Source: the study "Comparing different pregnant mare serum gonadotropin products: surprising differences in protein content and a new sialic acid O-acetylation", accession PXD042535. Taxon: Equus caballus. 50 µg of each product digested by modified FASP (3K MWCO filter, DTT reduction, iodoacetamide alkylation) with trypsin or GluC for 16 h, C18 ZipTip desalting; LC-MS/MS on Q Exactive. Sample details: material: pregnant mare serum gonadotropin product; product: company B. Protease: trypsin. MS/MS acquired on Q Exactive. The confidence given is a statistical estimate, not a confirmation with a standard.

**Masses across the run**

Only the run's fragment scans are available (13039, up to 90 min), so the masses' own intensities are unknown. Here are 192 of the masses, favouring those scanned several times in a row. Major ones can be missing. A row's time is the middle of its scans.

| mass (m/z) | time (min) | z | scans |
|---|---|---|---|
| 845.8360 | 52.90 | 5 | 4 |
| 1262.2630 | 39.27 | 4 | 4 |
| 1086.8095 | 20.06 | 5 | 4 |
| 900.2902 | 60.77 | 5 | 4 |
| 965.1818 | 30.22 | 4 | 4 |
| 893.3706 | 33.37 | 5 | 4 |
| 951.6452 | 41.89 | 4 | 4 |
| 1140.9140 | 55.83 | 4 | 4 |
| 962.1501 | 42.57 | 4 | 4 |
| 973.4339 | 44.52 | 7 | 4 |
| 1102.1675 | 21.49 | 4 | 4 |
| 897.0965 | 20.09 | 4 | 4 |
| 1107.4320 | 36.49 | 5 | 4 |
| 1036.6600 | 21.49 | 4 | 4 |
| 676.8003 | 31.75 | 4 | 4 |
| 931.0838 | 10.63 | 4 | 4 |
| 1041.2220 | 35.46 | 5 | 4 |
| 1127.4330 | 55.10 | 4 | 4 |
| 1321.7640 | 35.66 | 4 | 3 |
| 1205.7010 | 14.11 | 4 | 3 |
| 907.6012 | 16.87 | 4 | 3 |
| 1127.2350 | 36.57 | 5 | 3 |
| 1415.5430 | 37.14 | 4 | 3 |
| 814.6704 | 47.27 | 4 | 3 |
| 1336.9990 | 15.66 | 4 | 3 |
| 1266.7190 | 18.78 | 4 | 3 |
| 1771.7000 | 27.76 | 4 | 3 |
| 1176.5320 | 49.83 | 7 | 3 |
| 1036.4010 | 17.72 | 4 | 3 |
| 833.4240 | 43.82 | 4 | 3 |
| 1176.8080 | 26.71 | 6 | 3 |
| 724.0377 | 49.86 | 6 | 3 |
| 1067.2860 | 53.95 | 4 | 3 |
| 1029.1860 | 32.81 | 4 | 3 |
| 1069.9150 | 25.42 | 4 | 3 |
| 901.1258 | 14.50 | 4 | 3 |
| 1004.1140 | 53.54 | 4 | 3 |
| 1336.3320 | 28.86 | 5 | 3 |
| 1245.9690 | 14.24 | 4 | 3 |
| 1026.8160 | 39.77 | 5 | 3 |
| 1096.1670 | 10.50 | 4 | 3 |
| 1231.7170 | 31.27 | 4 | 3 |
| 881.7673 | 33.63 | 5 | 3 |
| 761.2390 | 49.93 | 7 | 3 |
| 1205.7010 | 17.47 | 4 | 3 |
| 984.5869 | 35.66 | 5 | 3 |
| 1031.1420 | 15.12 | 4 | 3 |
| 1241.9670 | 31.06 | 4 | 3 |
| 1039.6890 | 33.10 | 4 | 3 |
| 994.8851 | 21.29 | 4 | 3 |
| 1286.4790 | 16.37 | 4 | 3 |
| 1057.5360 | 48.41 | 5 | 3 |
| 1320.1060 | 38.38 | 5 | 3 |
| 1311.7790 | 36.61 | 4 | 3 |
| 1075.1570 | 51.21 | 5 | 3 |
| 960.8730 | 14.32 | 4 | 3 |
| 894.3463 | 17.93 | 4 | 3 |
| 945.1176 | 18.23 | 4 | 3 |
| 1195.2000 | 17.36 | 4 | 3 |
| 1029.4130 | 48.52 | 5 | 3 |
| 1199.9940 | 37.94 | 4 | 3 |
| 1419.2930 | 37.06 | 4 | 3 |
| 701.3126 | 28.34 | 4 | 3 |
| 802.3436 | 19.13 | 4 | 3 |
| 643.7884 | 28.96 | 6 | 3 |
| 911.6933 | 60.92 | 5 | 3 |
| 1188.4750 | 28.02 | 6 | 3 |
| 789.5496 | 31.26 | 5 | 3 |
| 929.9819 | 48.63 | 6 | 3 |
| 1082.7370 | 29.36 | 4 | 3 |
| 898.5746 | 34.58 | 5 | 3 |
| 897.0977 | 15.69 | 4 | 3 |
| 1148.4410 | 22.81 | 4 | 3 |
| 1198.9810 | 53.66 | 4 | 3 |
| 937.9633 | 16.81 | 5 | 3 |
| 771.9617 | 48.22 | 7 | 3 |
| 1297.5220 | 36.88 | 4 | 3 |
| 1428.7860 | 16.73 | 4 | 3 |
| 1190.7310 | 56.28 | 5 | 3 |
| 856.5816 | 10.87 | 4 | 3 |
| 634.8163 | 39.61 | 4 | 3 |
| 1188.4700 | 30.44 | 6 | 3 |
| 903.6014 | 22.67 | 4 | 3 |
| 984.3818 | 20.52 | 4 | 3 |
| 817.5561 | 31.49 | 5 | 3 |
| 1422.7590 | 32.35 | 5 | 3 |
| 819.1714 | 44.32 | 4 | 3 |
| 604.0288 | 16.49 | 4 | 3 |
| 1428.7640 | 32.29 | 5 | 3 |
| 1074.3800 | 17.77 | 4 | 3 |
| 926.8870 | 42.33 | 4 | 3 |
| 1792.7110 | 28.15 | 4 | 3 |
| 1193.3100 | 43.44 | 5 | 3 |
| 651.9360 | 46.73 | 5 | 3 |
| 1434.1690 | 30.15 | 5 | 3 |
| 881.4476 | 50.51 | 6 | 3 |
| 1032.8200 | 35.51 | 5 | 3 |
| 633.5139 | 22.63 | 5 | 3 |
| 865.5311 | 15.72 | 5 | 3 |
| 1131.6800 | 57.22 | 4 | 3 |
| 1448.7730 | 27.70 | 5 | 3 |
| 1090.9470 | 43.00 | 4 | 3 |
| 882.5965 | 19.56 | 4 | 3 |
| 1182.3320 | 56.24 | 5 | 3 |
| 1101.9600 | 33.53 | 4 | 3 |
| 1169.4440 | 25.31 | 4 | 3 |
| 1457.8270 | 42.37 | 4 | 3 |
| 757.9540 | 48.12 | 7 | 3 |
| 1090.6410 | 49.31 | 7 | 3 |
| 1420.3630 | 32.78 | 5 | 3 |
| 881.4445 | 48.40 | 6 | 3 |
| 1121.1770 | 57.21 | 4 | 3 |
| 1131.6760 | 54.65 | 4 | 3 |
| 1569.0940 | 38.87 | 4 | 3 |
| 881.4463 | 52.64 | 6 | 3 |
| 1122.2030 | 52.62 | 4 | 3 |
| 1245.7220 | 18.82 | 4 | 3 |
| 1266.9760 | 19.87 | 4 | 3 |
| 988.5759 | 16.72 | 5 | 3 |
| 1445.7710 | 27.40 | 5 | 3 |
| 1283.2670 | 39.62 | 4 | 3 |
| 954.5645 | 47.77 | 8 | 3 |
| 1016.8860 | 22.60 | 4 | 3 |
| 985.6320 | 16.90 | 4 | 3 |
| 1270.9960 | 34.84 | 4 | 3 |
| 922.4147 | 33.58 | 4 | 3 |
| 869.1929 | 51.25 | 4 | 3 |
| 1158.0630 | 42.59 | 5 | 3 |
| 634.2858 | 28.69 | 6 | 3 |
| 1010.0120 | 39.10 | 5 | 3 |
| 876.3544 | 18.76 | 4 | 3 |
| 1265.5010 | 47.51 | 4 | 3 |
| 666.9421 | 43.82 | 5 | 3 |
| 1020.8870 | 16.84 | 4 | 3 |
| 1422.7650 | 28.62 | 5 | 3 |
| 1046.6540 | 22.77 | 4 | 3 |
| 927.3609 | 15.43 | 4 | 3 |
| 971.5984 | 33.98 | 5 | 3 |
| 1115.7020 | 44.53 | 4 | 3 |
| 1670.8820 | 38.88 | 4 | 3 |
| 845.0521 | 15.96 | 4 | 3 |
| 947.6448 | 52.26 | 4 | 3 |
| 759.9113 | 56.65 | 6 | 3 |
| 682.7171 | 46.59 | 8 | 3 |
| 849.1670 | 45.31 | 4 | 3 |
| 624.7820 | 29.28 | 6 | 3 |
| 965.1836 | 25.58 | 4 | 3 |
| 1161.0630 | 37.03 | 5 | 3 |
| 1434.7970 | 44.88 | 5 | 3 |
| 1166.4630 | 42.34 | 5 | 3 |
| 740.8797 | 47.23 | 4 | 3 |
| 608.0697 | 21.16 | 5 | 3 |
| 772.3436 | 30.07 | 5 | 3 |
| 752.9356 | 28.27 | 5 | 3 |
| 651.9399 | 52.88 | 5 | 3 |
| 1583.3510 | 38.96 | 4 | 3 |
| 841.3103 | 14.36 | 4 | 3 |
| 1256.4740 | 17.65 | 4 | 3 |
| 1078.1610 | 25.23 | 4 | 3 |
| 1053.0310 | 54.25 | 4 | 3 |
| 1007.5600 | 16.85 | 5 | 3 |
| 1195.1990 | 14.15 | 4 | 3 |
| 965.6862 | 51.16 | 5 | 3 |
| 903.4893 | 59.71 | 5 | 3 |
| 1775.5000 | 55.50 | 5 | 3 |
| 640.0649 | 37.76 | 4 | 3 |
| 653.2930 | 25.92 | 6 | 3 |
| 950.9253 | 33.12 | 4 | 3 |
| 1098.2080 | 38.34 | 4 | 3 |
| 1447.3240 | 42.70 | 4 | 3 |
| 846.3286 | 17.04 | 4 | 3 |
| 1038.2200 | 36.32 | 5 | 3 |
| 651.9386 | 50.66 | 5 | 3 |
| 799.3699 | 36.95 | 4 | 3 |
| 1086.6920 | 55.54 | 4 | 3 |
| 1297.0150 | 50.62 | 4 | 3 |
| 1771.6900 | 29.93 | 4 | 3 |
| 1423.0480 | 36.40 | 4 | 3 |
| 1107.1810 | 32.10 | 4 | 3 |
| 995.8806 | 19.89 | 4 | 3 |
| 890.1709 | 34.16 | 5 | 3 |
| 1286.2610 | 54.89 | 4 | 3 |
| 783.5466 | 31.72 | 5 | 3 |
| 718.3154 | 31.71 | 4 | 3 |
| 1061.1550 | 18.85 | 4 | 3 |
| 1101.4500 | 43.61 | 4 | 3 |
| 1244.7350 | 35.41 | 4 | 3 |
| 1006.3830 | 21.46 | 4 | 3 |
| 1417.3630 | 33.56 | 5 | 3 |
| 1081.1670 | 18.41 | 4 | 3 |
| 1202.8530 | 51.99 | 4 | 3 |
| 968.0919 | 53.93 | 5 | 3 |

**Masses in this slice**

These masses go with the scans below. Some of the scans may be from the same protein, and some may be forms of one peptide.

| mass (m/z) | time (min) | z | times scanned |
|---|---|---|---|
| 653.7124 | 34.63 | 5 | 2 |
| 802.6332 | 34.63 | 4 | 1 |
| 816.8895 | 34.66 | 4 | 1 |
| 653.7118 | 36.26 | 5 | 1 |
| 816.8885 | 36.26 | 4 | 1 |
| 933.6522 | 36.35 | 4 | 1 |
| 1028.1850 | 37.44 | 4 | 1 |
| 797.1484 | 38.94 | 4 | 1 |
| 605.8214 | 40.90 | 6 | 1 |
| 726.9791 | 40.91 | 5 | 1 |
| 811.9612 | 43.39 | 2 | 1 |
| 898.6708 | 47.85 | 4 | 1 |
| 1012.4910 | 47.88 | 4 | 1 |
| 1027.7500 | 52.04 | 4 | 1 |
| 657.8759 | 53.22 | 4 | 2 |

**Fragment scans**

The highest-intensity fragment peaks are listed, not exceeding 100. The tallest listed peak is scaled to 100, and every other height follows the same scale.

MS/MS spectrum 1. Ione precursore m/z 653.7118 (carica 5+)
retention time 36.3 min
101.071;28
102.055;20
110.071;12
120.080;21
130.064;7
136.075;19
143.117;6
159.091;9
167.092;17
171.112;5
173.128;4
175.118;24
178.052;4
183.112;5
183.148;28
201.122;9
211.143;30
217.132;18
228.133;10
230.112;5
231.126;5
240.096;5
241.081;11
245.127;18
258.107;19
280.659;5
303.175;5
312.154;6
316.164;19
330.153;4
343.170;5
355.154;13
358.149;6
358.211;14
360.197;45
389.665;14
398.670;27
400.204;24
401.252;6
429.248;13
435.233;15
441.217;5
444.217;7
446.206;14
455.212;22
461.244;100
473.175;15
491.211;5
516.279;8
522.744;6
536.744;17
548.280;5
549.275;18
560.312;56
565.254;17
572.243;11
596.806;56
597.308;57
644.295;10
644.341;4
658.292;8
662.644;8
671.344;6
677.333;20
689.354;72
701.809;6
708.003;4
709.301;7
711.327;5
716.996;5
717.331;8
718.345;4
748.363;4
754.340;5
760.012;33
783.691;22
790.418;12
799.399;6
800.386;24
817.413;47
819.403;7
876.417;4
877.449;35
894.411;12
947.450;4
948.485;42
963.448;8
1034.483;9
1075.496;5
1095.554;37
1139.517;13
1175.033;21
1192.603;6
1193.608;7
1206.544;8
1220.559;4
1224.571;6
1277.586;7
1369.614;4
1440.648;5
Matches:
1. H[+57.0215]YDVHSLYGWSQTRPTYEAVQEVTGQR	uncertain, 55%
2. [+57.0215]-HYDVHSLYGWSQTRPTYEAVQEVTGQR	outside chance, 15%
From: Maltase-glucoamylase (MGAM, A0A3Q2LDB5), if the peptide is right
Annotated peaks (best match):
immonium Q 101.07
immonium E 102.06
immonium H 110.07
immonium Y 136.08
int(AV-CO) 143.12
immonium W 159.09
a1 167.09
int(AV) 171.11
int(SL-CO) 173.13
y1 175.12
int(SL-H2O) 183.11
int(SL) 201.12
int(VQ) 228.13
int(QT) 230.11
y4++ 231.13
int(QE-H2O) 240.10
int(QE) 258.11
y5++ 280.66
y2 303.18
a2 330.15
y3-NH3 343.17
b5++ 355.15
b2 358.15
y3 360.20
b6-H2O++ 389.67
b6++ 398.67
y7-H2O++ 400.20
y4-NH3 444.22
b7-H2O++ 446.21
b7++ 455.21
y4 461.24
b3 473.18
int(PTYE) 491.21
b8++ 536.74
y5 560.31
b9++ 565.25
b4 572.24
b10++ 658.29
b16+++ 662.64
y6-H2O 671.34
y6 689.35
b11++ 701.81
b5 709.30
b17+++ 717.00
b17+++ isotope 717.33
b18+++ 760.01
b19+++ 783.69
y7-H2O 799.40
y7-NH3 800.39
y7 817.41
b14++ 894.41
b18++ 1139.52
b19++ 1175.03
b20++ 1224.57

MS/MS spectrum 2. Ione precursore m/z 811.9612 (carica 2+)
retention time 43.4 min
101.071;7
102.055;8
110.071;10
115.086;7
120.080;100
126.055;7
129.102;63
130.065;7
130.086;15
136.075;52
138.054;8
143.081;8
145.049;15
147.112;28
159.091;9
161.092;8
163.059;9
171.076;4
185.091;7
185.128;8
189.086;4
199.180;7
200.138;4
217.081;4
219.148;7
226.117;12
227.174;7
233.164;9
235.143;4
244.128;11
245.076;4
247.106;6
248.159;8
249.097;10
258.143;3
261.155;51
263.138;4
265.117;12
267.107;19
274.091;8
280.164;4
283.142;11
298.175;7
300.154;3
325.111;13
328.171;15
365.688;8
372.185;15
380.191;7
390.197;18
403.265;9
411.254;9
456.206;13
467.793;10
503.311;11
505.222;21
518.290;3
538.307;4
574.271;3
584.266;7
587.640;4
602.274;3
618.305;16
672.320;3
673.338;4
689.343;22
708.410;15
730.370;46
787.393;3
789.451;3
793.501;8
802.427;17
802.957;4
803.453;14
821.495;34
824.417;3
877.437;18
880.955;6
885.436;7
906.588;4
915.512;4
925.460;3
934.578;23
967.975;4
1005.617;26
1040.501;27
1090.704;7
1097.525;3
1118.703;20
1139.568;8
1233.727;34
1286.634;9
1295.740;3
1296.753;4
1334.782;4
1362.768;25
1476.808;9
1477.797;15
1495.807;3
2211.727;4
Matches:
1. [+57.0215]-RNPLGLIIALDENK	uncertain, 55%
From: Maltase-glucoamylase (MGAM, A0A3Q2LDB5), if the peptide is right
Annotated peaks:
immonium E 102.06
y1-H2O 129.10
y1-NH3 130.09
y1 147.11
y2-NH3 244.13
y2 261.16
int(ALD) 300.15
b2 328.17
y3-H2O 372.19
y3 390.20
b7++ 411.25
b8++ 467.79
b9++ 503.31
y4 505.22
b4 538.31
y5 618.31
y6-NH3 672.32
y6 689.34
b6 708.41
a7 793.50
y7 802.43
parent-H2O++ 802.96
parent-NH3++ 803.45
b7 821.50
a8 906.59
y8 915.51
b8 934.58
b9 1005.62
a10 1090.70
b10 1118.70
b11 1233.73
y12 1295.74
y12 isotope 1296.75
b12 1362.77
b13 1476.81

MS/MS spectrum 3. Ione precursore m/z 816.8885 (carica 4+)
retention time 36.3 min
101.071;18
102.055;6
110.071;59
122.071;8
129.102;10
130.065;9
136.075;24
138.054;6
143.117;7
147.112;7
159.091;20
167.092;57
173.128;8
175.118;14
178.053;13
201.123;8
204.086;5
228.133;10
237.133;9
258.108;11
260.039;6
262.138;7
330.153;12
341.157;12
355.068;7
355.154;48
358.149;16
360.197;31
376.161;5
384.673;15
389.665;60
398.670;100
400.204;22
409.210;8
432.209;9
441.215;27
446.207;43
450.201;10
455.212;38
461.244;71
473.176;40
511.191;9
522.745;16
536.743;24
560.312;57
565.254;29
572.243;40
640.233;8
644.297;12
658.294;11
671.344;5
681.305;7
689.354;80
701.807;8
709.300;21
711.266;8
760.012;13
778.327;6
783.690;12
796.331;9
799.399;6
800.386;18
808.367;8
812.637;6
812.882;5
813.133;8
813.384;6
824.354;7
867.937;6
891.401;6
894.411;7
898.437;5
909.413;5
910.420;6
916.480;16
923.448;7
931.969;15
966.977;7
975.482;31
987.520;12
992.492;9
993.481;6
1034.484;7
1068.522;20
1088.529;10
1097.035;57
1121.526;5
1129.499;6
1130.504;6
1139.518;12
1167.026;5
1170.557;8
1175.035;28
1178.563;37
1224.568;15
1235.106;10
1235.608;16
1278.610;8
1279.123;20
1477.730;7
Matches:
1. H[+57.0215]YDVHSLYGWSQTRPTYEAVQEVTGQR	uncertain, 55%
2. [+57.0215]-HYDVHSLYGWSQTRPTYEAVQEVTGQR	outside chance, 20%
From: Maltase-glucoamylase (MGAM, A0A3Q2LDB5), if the peptide is right
Annotated peaks (best match):
immonium Q 101.07
immonium E 102.06
immonium H 110.07
immonium Y 136.08
immonium W 159.09
a1 167.09
int(SL-CO) 173.13
y1 175.12
int(SL) 201.12
int(VQ) 228.13
int(VH) 237.13
int(QE) 258.11
a2 330.15
b5++ 355.15
b2 358.15
y3 360.20
b6-H2O++ 389.67
b6++ 398.67
y7-H2O++ 400.20
y7++ 409.21
b7-H2O++ 446.21
b7++ 455.21
y4 461.24
b3 473.18
b8++ 536.74
y5 560.31
b9++ 565.25
b4 572.24
b10++ 658.29
y6-H2O 671.34
a5 681.31
y6 689.35
b11++ 701.81
b5 709.30
b18+++ 760.01
b6-H2O 778.33
b19+++ 783.69
b6 796.33
y7-H2O 799.40
y7-NH3 800.39
parent-NH3++++ 812.64
parent-NH3++++ isotope 812.88
parent-NH3++++ 2nd isotope 813.13
parent-NH3++++ 3rd isotope 813.38
y15++ 867.94
b7-H2O 891.40
b14++ 894.41
y23+++ 898.44
b7 909.41
y8 916.48
y16-NH3++ 923.45
y16++ 931.97
y17-NH3++ 966.98
y17++ 975.48
y9 987.52
y18++ 1068.52
y19++ 1097.04
b9 1129.50
b18-H2O++ 1130.50
b18++ 1139.52
b19++ 1175.04
y20++ 1178.56
b20++ 1224.57
y21++ 1235.11
y21++ isotope 1235.61
y22++ 1278.61
y13 1477.73

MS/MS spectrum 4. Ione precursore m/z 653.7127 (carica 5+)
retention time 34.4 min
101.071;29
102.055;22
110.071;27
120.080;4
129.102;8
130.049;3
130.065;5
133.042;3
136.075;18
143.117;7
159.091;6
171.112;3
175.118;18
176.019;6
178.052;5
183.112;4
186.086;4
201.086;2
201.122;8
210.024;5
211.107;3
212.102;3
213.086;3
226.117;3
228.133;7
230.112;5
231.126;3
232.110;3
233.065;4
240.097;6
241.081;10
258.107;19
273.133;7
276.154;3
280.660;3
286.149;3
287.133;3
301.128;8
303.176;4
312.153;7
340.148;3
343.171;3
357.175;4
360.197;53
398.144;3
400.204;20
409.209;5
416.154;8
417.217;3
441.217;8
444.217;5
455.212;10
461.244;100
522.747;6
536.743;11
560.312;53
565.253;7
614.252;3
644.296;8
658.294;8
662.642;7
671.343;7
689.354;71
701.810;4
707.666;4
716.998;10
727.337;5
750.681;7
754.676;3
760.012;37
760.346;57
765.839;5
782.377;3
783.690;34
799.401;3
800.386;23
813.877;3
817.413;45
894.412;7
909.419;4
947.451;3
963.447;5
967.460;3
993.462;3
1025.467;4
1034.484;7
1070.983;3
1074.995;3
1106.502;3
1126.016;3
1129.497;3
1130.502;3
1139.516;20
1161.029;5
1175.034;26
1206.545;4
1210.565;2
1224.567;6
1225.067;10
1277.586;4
Matches:
1. HYDVH[+57.0215]SLYGWSQTRPTYEAVQEVTGQR	favoured, 70%
From: Maltase-glucoamylase (MGAM, A0A3Q2LDB5), if the peptide is right
Annotated peaks:
immonium Q 101.07
immonium E 102.06
immonium H 110.07
immonium Y 136.08
int(AV-CO) 143.12
immonium W 159.09
int(AV) 171.11
y1 175.12
int(SL-H2O) 183.11
int(GQ) 186.09
int(EA) 201.09
int(SL) 201.12
int(QT-H2O) 212.10
int(VQ) 228.13
int(QT) 230.11
y4++ 231.13
int(QE-H2O) 240.10
int(QE) 258.11
a2 273.13
y5++ 280.66
y2-NH3 286.15
int(TGQ) 287.13
b2 301.13
y2 303.18
y3-NH3 343.17
int(VQE) 357.18
y3 360.20
b3-H2O 398.14
y7-H2O++ 400.20
y7++ 409.21
b3 416.15
y4-NH3 444.22
b7++ 455.21
y4 461.24
b8++ 536.74
y5 560.31
b9++ 565.25
b10++ 658.29
b16+++ 662.64
y6-H2O 671.34
y6 689.35
b11++ 701.81
b17+++ 717.00
b18+++ 760.01
b18+++ isotope 760.35
b12++ 765.84
b19+++ 783.69
y7-H2O 799.40
y7-NH3 800.39
y7 817.41
b14++ 894.41
b7 909.42
b16++ 993.46
b17++ 1075.00
b9 1129.50
b18-H2O++ 1130.50
b18++ 1139.52
b19++ 1175.03
b20++ 1224.57
b20++ isotope 1225.07

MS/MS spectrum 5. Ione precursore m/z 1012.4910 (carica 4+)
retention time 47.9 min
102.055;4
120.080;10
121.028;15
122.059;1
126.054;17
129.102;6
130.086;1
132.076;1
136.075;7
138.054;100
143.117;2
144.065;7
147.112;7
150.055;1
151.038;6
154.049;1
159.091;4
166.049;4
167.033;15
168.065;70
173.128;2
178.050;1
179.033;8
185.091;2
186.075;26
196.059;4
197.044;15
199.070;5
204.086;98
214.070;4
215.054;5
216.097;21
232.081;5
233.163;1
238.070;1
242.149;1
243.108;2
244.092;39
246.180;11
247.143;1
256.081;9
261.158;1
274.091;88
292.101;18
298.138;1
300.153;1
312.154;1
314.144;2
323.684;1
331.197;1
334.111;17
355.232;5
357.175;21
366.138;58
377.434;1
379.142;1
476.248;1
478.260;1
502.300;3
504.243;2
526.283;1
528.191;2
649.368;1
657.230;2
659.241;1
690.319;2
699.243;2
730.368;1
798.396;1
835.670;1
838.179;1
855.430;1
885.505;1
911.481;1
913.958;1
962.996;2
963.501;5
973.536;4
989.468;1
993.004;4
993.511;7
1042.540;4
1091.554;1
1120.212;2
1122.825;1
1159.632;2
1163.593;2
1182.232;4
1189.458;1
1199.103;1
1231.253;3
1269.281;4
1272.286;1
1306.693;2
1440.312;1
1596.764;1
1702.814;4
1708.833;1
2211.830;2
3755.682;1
Matches:
1. [+57.0215]-GELFWDDGETKDTVANQVYLLC[+57.0215]EFSVTQNRLDVK	outside chance, 35%
From: Maltase-glucoamylase (MGAM, A0A3Q2LDB5), if the peptide is right
Annotated peaks:
immonium E 102.06
immonium F 120.08
y1-H2O 129.10
y1-NH3 130.09
immonium Y 136.08
y1 147.11
immonium W 159.09
a2 216.10
b2 244.09
y2 246.18
b3 357.18
a4 476.25
y8-H2O++ 478.26
b4 504.24
b5 690.32
y13++ 798.40
y15++ 911.48
y8 973.54
y16++ 993.00
y16++ isotope 993.51
y17++ 1042.54
y10 1159.63
y19++ 1163.59
y20++ 1199.10
y11 1306.69

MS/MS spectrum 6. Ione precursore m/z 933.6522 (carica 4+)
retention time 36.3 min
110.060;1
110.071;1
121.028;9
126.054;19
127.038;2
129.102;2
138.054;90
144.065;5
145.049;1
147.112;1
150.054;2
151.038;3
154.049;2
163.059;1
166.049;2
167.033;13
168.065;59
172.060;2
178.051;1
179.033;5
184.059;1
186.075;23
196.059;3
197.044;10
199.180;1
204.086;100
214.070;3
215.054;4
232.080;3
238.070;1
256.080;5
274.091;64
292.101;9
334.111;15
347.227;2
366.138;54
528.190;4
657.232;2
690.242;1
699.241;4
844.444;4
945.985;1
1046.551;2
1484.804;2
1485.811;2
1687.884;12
Matches: unknown

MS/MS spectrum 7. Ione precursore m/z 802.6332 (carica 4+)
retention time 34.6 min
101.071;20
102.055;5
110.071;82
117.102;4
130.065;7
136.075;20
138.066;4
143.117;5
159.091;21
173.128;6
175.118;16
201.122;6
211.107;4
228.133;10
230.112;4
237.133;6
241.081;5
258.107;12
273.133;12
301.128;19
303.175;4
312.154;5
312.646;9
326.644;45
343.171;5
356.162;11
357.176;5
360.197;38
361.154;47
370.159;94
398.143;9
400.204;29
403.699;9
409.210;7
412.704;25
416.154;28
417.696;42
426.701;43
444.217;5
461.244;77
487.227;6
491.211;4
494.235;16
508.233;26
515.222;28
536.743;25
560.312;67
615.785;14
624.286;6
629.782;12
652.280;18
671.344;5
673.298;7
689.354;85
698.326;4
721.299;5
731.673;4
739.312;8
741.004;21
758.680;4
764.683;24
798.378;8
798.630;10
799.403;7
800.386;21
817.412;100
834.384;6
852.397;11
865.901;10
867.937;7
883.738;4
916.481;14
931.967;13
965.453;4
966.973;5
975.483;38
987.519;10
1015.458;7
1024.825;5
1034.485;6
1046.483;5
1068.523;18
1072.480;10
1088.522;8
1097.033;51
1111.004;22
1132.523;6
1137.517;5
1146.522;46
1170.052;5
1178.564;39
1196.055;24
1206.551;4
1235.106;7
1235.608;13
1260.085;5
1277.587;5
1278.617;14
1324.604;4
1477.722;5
Matches:
1. HYDVHSLYGWSQTRPTYEAVQEVTGQR	secure, 99%
From: Maltase-glucoamylase (MGAM, A0A3Q2LDB5)
Annotated peaks:
immonium Q 101.07
immonium E 102.06
immonium H 110.07
immonium Y 136.08
immonium W 159.09
int(SL-CO) 173.13
y1 175.12
int(SL) 201.12
int(VQ) 228.13
int(QT) 230.11
int(VH) 237.13
int(QE) 258.11
a2 273.13
b2 301.13
y2 303.18
b5++ 326.64
y3-NH3 343.17
int(VQE) 357.18
y3 360.20
b6-H2O++ 361.15
b6++ 370.16
b3-H2O 398.14
y7-H2O++ 400.20
y7++ 409.21
b3 416.15
b7-H2O++ 417.70
b7++ 426.70
y4-NH3 444.22
y4 461.24
a4 487.23
int(PTYE) 491.21
b8++ 508.23
b4 515.22
b9++ 536.74
y5 560.31
a5 624.29
b10++ 629.78
b5 652.28
y6-H2O 671.34
b11++ 673.30
y6 689.35
b6-H2O 721.30
b6 739.31
b18+++ 741.00
b19+++ 764.68
parent-NH3++++ 798.38
parent-NH3++++ isotope 798.63
y7-H2O 799.40
y7-NH3 800.39
y7 817.41
b7-H2O 834.38
b7 852.40
b14++ 865.90
y15++ 867.94
y8 916.48
y16++ 931.97
y17-NH3++ 966.97
y17++ 975.48
y9 987.52
b8 1015.46
b17++ 1046.48
y18++ 1068.52
b9 1072.48
y19-NH3++ 1088.52
y19++ 1097.03
b18++ 1111.00
b19-H2O++ 1137.52
b19++ 1146.52
y20-NH3++ 1170.05
y20++ 1178.56
b20++ 1196.06
y21++ 1235.11
y21++ isotope 1235.61
b21++ 1260.09
y22++ 1278.62
b22++ 1324.60
y13 1477.72

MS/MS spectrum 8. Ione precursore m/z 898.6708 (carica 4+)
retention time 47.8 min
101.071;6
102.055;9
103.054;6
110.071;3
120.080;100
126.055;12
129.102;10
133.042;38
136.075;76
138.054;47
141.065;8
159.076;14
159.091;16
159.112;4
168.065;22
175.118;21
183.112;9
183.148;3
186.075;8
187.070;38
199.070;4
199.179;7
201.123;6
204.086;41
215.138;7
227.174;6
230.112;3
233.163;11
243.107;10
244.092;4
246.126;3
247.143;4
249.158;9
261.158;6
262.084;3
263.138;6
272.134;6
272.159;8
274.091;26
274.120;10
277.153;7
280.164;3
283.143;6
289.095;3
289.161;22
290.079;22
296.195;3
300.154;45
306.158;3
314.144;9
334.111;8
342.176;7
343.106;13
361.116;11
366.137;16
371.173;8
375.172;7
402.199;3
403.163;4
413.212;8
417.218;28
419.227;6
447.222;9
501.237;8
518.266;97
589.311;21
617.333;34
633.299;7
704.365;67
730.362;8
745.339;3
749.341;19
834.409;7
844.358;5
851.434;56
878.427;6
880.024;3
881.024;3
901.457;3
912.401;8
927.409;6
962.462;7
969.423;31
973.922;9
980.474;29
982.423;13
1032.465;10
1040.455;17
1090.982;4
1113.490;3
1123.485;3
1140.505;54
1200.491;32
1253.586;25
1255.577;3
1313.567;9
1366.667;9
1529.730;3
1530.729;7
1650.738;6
Matches:
1. GELFWDDGETK[+57.0215]DTVANQVYLLC[+57.0215]EFSVTQNR	outside chance, 25%
2. GELFWDD[+57.0215]GETKDTVANQVYLLC[+57.0215]EFSVTQNR	outside chance, 10%
3. GELFWD[+57.0215]DGETKDTVANQVYLLC[+57.0215]EFSVTQNR	outside chance, 10%
4. GELFWDDGETKD[+57.0215]TVANQVYLLC[+57.0215]EFSVTQNR	outside chance, 10%
From: Maltase-glucoamylase (MGAM, A0A3Q2LDB5), if the peptide is right
Annotated peaks (best match):
immonium Q 101.07
immonium E 102.06
immonium F 120.08
immonium C(cam) 133.04
immonium Y 136.08
a2 159.08
immonium W 159.09
y1 175.12
int(TV-H2O) 183.11
b2 187.07
int(LL-CO) 199.18
int(TV) 201.12
int(LL) 227.17
int(TQ) 230.11
int(LF-CO) 233.16
int(NQ) 243.11
int(LC[+57.0215]-CO) 246.13
int(YL-CO) 249.16
int(LF) 261.16
int(C[+57.0215]E-CO) 262.08
int(VY) 263.14
y2-NH3 272.13
a3 272.16
int(LC[+57.0215]) 274.12
int(YL) 277.15
y2 289.16
int(C[+57.0215]E) 290.08
b3 300.15
int(ANQ) 314.14
int(NQV) 342.18
int(TK[+57.0215]D) 402.20
int(LC[+57.0215]E) 403.16
int(VANQ) 413.21
y3 417.22
a4 419.23
b4 447.22
y4-NH3 501.24
y4 518.27
y5 617.33
b5 633.30
y6 704.37
y7-NH3 834.41
y7 851.43
y8-H2O 962.46
b17-NH3++ 973.92
y8 980.47
b17++ 982.42
b19++ 1113.49
y9-NH3 1123.49
y9 1140.51
y10 1253.59
y11 1366.67
y12 1529.73

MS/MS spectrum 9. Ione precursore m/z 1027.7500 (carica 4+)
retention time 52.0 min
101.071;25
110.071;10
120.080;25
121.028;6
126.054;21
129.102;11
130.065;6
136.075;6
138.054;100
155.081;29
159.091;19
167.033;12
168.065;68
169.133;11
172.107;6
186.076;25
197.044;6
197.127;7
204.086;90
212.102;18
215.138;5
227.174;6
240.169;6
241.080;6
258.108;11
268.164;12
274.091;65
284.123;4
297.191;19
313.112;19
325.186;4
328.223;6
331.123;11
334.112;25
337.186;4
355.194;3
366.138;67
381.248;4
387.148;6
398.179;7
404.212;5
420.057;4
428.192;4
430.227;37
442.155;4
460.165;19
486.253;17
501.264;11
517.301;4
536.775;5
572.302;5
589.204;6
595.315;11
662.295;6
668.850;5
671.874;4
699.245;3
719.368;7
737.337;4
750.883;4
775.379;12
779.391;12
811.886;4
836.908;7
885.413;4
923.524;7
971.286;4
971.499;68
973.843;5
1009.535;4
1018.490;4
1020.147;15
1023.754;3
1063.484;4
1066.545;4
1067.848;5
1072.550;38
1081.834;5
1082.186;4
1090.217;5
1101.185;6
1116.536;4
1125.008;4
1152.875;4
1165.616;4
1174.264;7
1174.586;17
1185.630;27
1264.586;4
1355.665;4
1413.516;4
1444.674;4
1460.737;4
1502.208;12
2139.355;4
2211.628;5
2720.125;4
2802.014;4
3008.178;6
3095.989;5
Matches:
1. DSQEEGPVEAFPLHLDLTTNPHGETLDVSFLFAAPGEK	probable, 90%
From: Fetuin B (FETUB, F6RRV1)
Annotated peaks:
immonium Q 101.07
immonium H 110.07
immonium F 120.08
y1-H2O 129.10
b3-H2O 313.11
b3 331.12
y4 430.23
b4-H2O 442.16
b4 460.17
y5 501.26
y6 572.30
b5 589.20
y7 719.37
y10 1066.55
y11 1165.62

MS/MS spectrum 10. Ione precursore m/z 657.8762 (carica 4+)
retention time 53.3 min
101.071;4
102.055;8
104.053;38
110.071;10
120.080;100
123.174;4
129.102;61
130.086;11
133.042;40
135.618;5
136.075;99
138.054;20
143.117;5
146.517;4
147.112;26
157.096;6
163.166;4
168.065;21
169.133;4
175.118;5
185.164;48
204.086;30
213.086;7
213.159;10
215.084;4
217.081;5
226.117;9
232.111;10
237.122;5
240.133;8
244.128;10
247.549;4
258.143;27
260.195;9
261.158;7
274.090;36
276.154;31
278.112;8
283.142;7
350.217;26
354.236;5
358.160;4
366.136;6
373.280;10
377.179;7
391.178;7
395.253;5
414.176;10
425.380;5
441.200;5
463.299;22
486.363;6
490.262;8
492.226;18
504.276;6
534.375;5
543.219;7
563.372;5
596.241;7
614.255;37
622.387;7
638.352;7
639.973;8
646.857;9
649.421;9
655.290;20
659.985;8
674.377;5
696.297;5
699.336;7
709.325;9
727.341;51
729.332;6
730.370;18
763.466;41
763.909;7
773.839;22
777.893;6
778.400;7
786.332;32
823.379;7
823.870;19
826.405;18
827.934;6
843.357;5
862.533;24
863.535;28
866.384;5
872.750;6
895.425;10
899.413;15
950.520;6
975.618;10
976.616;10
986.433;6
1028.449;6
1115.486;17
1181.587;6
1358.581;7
Matches:
1. IVHLVGGLC[+57.0215]KNTMMVLVNYILLK	secure, 99%
From: Serpin family A member 3 (SERPINA3, F6ZLR1)
Annotated peaks:
immonium M 104.05
immonium H 110.07
y1-H2O 129.10
y1-NH3 130.09
immonium C(cam) 133.04
immonium Y 136.08
y1 147.11
a2 185.16
b2 213.16
y2 260.20
b3 350.22
y3 373.28
int(VNY) 377.18
b8++ 395.25
b4 463.30
y4 486.36
int(LVNY) 490.26
int(NYIL) 504.28
b12++ 646.86
y5 649.42
y6 763.47
b14++ 777.89
b14++ isotope 778.40
y7 862.53
y8 975.62
y8 isotope 976.62

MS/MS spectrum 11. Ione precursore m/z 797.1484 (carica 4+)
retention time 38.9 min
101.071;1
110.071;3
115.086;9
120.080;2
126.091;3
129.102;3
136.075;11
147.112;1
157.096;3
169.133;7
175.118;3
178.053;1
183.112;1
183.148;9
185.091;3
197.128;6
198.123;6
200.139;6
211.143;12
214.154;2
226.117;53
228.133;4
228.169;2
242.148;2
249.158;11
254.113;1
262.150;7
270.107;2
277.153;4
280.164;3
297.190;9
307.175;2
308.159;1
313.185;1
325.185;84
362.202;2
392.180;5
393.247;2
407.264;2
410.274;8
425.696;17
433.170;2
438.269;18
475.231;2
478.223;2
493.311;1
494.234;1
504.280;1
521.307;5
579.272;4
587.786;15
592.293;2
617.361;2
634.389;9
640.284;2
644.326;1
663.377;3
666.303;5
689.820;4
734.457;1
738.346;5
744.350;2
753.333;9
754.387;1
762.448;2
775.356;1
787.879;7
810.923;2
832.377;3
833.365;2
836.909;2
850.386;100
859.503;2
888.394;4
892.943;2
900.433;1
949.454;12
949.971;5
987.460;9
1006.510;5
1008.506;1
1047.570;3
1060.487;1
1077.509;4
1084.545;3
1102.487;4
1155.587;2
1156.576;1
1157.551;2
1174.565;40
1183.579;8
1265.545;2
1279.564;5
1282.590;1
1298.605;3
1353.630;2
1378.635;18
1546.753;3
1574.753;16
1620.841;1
Matches:
1. IYDPNNNRYEVPVPLNIPQVPSSTSESR	secure, 99%
From: Maltase-glucoamylase (MGAM, A0A3Q2LDB5)
Annotated peaks:
immonium Q 101.07
immonium Y 136.08
int(PS-CO) 157.10
int(VP-CO) 169.13
y1 175.12
int(PL-CO) 183.15
int(PS) 185.09
int(VP) 197.13
int(PQ-CO) 198.12
int(LN-CO) 200.14
int(PL) 211.14
int(PQ) 226.12
int(LN) 228.13
a2 249.16
y2 262.15
b2 277.15
int(PLN) 325.19
b3 392.18
int(VPVP) 393.25
int(PVPL) 407.26
y8++ 425.70
int(PLNI) 438.27
y9++ 475.23
y4 478.22
b8++ 494.23
int(PVPLN) 521.31
y5 579.27
y11++ 587.79
int(PVPLNI) 634.39
b10++ 640.28
y12++ 644.33
int(PLNIPQ) 663.38
y6 666.30
b11++ 689.82
b12++ 738.35
y7 753.33
b13++ 787.88
y8-H2O 832.38
y8-NH3 833.37
y8 850.39
b15++ 892.94
y9 949.45
b16++ 949.97
b8 987.46
b17++ 1006.51
y10-NH3 1060.49
y10 1077.51
y11 1174.57
b10 1279.56
b11 1378.64
a13 1546.75
b13 1574.75

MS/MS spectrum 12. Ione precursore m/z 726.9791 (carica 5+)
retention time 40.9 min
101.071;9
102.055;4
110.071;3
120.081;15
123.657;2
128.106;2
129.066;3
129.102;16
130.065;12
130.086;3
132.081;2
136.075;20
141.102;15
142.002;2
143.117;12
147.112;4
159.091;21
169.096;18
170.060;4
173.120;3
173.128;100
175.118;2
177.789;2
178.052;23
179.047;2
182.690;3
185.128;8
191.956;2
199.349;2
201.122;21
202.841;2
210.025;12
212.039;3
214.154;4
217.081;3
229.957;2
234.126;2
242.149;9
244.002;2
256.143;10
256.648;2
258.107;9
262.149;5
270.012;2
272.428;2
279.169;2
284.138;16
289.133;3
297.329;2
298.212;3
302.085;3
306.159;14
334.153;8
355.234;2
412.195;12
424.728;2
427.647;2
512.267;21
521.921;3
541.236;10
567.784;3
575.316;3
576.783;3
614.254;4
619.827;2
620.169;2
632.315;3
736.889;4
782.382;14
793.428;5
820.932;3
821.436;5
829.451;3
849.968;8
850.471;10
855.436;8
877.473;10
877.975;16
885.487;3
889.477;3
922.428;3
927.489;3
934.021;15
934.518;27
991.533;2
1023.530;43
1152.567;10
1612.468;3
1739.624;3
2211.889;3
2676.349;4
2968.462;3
Matches:
1. SLPAPLDHIN[+0.9840]LHVRGGYILPWQEPAQNTHLSR	uncertain, 60%
2. SLPAPLDHINLHVRGGYILPWQEPAQNTHLSR picked at isotope +1	outside chance, 30%
From: Maltase-glucoamylase (MGAM, A0A3Q2LDB5)
Annotated peaks (best match):
immonium Q 101.07
immonium E 102.06
immonium H 110.07
immonium Y 136.08
immonium W 159.09
a2 173.13
y1 175.12
b2 201.12
y4++ 256.65
y2 262.15
int(PWQ) 412.20
y9++ 512.27
y13+++ 521.92
int(PWQE) 541.24
y10-H2O++ 567.78
y10++ 576.78
y13++ 782.38
y7 855.44
y9 1023.53
y10 1152.57

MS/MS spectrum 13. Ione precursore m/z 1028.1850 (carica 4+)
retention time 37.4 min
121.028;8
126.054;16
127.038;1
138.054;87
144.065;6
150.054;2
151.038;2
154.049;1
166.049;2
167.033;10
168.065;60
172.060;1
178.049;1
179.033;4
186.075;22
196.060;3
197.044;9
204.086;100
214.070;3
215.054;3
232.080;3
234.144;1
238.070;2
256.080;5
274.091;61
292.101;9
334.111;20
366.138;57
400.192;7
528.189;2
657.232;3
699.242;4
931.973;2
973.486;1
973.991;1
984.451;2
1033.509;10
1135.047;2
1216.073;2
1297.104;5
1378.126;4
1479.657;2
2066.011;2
Matches:
1. RQDPVSWDATFVN[+2245.7990]ISK picked at isotope +1	probable, 90%
From: Maltase-glucoamylase (MGAM, A0A3Q2LDB5)
Annotated peaks:
oxonium HexNAc fragment 138.05
oxonium HexNAc fragment 144.07
oxonium HexNAc-2H2O 168.07
oxonium HexNAc-H2O 186.08
oxonium HexNAc 204.09
y2 234.14
oxonium NeuAc-H2O 274.09
oxonium NeuAc 292.10
oxonium HexHexNAc 366.14
b3 400.19
oxonium Hex2HexNAc 528.19
oxonium HexHexNAcNeuAc 657.23
Y0++ 931.97
b8 984.45
Y1++ 1033.51
Y2++ 1135.05
Y3++ 1216.07
Y4++ 1297.10
Y5++ 1378.13
Y1 2066.01

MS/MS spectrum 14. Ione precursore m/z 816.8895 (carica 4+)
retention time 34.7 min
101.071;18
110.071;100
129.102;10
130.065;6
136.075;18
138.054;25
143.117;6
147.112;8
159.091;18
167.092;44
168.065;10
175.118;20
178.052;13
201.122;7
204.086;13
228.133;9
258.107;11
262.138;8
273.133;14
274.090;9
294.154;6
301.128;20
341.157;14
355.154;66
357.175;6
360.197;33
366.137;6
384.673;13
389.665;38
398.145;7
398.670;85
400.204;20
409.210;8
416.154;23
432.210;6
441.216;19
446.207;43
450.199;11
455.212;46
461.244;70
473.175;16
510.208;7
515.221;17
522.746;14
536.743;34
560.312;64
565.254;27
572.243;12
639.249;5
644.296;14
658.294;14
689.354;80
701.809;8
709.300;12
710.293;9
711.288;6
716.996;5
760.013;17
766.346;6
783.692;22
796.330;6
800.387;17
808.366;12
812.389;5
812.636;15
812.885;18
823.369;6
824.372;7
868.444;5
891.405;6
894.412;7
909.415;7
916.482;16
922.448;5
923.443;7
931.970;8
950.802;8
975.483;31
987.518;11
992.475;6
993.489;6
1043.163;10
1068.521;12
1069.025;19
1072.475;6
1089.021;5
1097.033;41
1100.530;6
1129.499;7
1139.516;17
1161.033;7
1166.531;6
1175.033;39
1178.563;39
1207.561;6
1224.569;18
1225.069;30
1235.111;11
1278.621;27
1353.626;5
Relative to scan 7, this peptide measures about 57.03 Da heavier. Recurring here: that scan's y9, y16++, y17++, y18++, y19++, y20++, y21++ and y22++. Moved by the same mass, divided by the ion's charge: that scan's b5 to 709.30, b5++ to 355.15, b6 to 796.33, b6++ to 398.67, b7 to 909.42.
Matches:
1. HYDVH[+57.0215]SLYGWSQTRPTYEAVQEVTGQR	favoured, 70%
From: Maltase-glucoamylase (MGAM, A0A3Q2LDB5), if the peptide is right
Annotated peaks:
immonium Q 101.07
immonium H 110.07
immonium Y 136.08
immonium W 159.09
y1 175.12
int(SL) 201.12
int(VQ) 228.13
int(QE) 258.11
a2 273.13
int(VH[+57.0215]) 294.15
b2 301.13
b5++ 355.15
int(VQE) 357.18
y3 360.20
b6-H2O++ 389.67
b3-H2O 398.15
b6++ 398.67
y7-H2O++ 400.20
y7++ 409.21
b3 416.15
b7-H2O++ 446.21
b7++ 455.21
y4 461.24
b4 515.22
b8++ 536.74
y5 560.31
b9++ 565.25
int(YDVH[+57.0215]) 572.24
b10++ 658.29
y6 689.35
b11++ 701.81
b5 709.30
b17+++ 717.00
b18+++ 760.01
b19+++ 783.69
b6 796.33
y7-NH3 800.39
parent-H2O++++ 812.39
parent-NH3++++ 812.64
parent-NH3++++ isotope 812.89
b7-H2O 891.41
b14++ 894.41
b7 909.42
y8 916.48
y16++ 931.97
y17++ 975.48
y9 987.52
y26+++ 1043.16
y18++ 1068.52
y18++ isotope 1069.03
b8 1072.48
y19++ 1097.03
b9 1129.50
b18++ 1139.52
b19++ 1175.03
y20++ 1178.56
b20++ 1224.57
b20++ isotope 1225.07
y21++ 1235.11
y22++ 1278.62

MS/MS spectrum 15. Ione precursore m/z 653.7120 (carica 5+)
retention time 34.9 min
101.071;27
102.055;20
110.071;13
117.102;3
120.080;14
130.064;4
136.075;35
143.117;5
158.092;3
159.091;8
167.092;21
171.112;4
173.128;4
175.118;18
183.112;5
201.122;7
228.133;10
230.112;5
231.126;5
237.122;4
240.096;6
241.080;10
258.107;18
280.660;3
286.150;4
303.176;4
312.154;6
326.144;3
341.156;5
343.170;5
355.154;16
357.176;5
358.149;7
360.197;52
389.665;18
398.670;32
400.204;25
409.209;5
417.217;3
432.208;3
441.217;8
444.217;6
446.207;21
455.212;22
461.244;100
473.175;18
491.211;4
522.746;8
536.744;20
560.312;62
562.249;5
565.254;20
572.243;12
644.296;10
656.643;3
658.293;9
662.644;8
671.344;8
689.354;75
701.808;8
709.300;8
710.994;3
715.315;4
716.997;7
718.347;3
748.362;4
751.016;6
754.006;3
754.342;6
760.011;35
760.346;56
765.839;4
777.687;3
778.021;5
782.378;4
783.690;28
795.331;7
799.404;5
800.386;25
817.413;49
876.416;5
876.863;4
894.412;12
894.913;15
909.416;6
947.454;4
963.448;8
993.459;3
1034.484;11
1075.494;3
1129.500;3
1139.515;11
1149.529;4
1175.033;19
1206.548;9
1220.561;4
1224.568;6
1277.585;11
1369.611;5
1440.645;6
Against scan 7, the neutral mass is about 57.02 Da heavier. The peaks in common include that scan's y1, y2, y3, y4, y5, y6, y7 and y7++. Shifted by that mass, divided by the ion's charge: scan 7's b2 to 358.15, b3 to 473.18, b4 to 572.24, b5 to 709.30, b5++ to 355.15.
Matches:
1. H[+57.0215]YDVHSLYGWSQTRPTYEAVQEVTGQR	uncertain, 50%
2. [+57.0215]-HYDVHSLYGWSQTRPTYEAVQEVTGQR	outside chance, 20%
From: Maltase-glucoamylase (MGAM, A0A3Q2LDB5), if the peptide is right
Annotated peaks (best match):
immonium Q 101.07
immonium E 102.06
immonium H 110.07
immonium Y 136.08
int(AV-CO) 143.12
y1-NH3 158.09
immonium W 159.09
a1 167.09
int(AV) 171.11
int(SL-CO) 173.13
y1 175.12
int(SL-H2O) 183.11
int(SL) 201.12
int(VQ) 228.13
int(QT) 230.11
y4++ 231.13
int(QE-H2O) 240.10
int(QE) 258.11
y5++ 280.66
y2-NH3 286.15
y2 303.18
y3-NH3 343.17
b5++ 355.15
int(VQE) 357.18
b2 358.15
y3 360.20
b6-H2O++ 389.67
b6++ 398.67
y7-H2O++ 400.20
y7++ 409.21
y4-NH3 444.22
b7-H2O++ 446.21
b7++ 455.21
y4 461.24
b3 473.18
int(PTYE) 491.21
b8++ 536.74
y5 560.31
int(PTYEA) 562.25
b9++ 565.25
b4 572.24
b10++ 658.29
b16+++ 662.64
y6-H2O 671.34
y6 689.35
b11++ 701.81
b5 709.30
b17+++ 717.00
b18+++ 760.01
b18+++ isotope 760.35
b12++ 765.84
b19+++ 783.69
y7-H2O 799.40
y7-NH3 800.39
y7 817.41
b14++ 894.41
b14++ isotope 894.91
b7 909.42
b16++ 993.46
b9 1129.50
b18++ 1139.52
b19++ 1175.03
b20++ 1224.57

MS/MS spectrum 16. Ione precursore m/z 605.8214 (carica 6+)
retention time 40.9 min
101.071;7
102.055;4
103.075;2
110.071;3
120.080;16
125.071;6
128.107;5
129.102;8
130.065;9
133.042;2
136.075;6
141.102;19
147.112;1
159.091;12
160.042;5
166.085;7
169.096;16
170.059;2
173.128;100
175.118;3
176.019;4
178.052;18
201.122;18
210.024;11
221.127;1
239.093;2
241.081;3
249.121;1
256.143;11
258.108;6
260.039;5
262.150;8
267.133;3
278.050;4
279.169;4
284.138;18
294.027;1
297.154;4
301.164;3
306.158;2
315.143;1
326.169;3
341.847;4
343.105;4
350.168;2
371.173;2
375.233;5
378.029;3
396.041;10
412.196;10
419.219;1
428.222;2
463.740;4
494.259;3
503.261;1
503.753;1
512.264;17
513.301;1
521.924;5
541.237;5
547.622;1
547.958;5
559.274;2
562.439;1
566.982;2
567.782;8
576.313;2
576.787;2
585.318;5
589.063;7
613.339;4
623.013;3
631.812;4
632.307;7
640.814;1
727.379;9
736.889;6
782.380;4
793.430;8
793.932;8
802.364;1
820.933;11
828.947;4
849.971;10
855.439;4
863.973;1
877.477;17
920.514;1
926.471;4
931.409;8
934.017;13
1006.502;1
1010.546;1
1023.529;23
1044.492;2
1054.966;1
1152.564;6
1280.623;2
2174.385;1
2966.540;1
Matches:
1. SLPAPLDHINLHVRGGYILPWQEPAQNTHLSR	probable, 90%
From: Maltase-glucoamylase (MGAM, A0A3Q2LDB5)
Annotated peaks:
immonium Q 101.07
immonium E 102.06
immonium H 110.07
immonium Y 136.08
int(PA-CO) 141.10
immonium W 159.09
int(PA) 169.10
a2 173.13
y1 175.12
b2 201.12
int(PW-CO) 256.14
int(QE) 258.11
y2 262.15
int(PW) 284.14
int(PAQ) 297.15
int(WQ) 315.14
int(PLD) 326.17
y9+++ 341.85
y3 375.23
int(PWQ) 412.20
y7-H2O++ 419.22
y7++ 428.22
y8++ 463.74
int(PAPLD) 494.26
y9-H2O++ 503.26
y9-NH3++ 503.75
y9++ 512.26
y13+++ 521.92
int(PWQE) 541.24
y10-H2O++ 567.78
int(PLDHI) 576.31
y10++ 576.79
y5 613.34
y11-H2O++ 631.81
y11-NH3++ 632.31
y11++ 640.81
y6 727.38
y13++ 782.38
y7 855.44
y8 926.47
y9-NH3 1006.50
y9 1023.53
y10 1152.56
y11 1280.62

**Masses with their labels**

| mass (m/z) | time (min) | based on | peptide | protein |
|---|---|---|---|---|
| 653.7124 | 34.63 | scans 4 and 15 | HYDVH[+57.0215]SLYGWSQTRPTYEAVQEVTGQR (uncertain) | MGAM, if the peptide is right |
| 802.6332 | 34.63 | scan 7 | HYDVHSLYGWSQTRPTYEAVQEVTGQR | MGAM |
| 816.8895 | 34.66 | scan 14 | HYDVH[+57.0215]SLYGWSQTRPTYEAVQEVTGQR (uncertain) | MGAM, if the peptide is right |
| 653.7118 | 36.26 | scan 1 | H[+57.0215]YDVHSLYGWSQTRPTYEAVQEVTGQR (uncertain) | MGAM, if the peptide is right |
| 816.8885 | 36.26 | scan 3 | H[+57.0215]YDVHSLYGWSQTRPTYEAVQEVTGQR (uncertain) | MGAM, if the peptide is right |
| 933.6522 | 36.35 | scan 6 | not assigned | - |
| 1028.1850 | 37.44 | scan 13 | RQDPVSWDATFVN[+2245.7990]ISK picked at isotope +1 | MGAM |
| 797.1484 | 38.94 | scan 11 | IYDPNNNRYEVPVPLNIPQVPSSTSESR | MGAM |
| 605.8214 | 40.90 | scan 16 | SLPAPLDHINLHVRGGYILPWQEPAQNTHLSR | MGAM |
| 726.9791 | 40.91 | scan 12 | SLPAPLDHIN[+0.9840]LHVRGGYILPWQEPAQNTHLSR (uncertain) | MGAM |
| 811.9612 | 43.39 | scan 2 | [+57.0215]-RNPLGLIIALDENK (uncertain) | MGAM, if the peptide is right |
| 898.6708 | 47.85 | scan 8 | GELFWDDGETK[+57.0215]DTVANQVYLLC[+57.0215]EFSVTQNR (only a guess) | MGAM, if the peptide is right |
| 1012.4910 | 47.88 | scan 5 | [+57.0215]-GELFWDDGETKDTVANQVYLLC[+57.0215]EFSVTQNRLDVK (only a guess) | MGAM, if the peptide is right |
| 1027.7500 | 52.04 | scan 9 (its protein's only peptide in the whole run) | DSQEEGPVEAFPLHLDLTTNPHGETLDVSFLFAAPGEK | FETUB (rests on one peptide) |
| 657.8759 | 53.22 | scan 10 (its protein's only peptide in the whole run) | IVHLVGGLC[+57.0215]KNTMMVLVNYILLK | SERPINA3 (rests on one peptide) |

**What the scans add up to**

- Scans 7, 11, 12, 13 and 16: 4 peptides of Maltase-glucoamylase (MGAM, A0A3Q2LDB5). These scans cover residues 1082-1109, 1506-1532, 1619-1634 and 1727-1758 of its 1885 residues. Scans 1, 2, 3, 4, 5, 8, 14 and 15 may belong here too.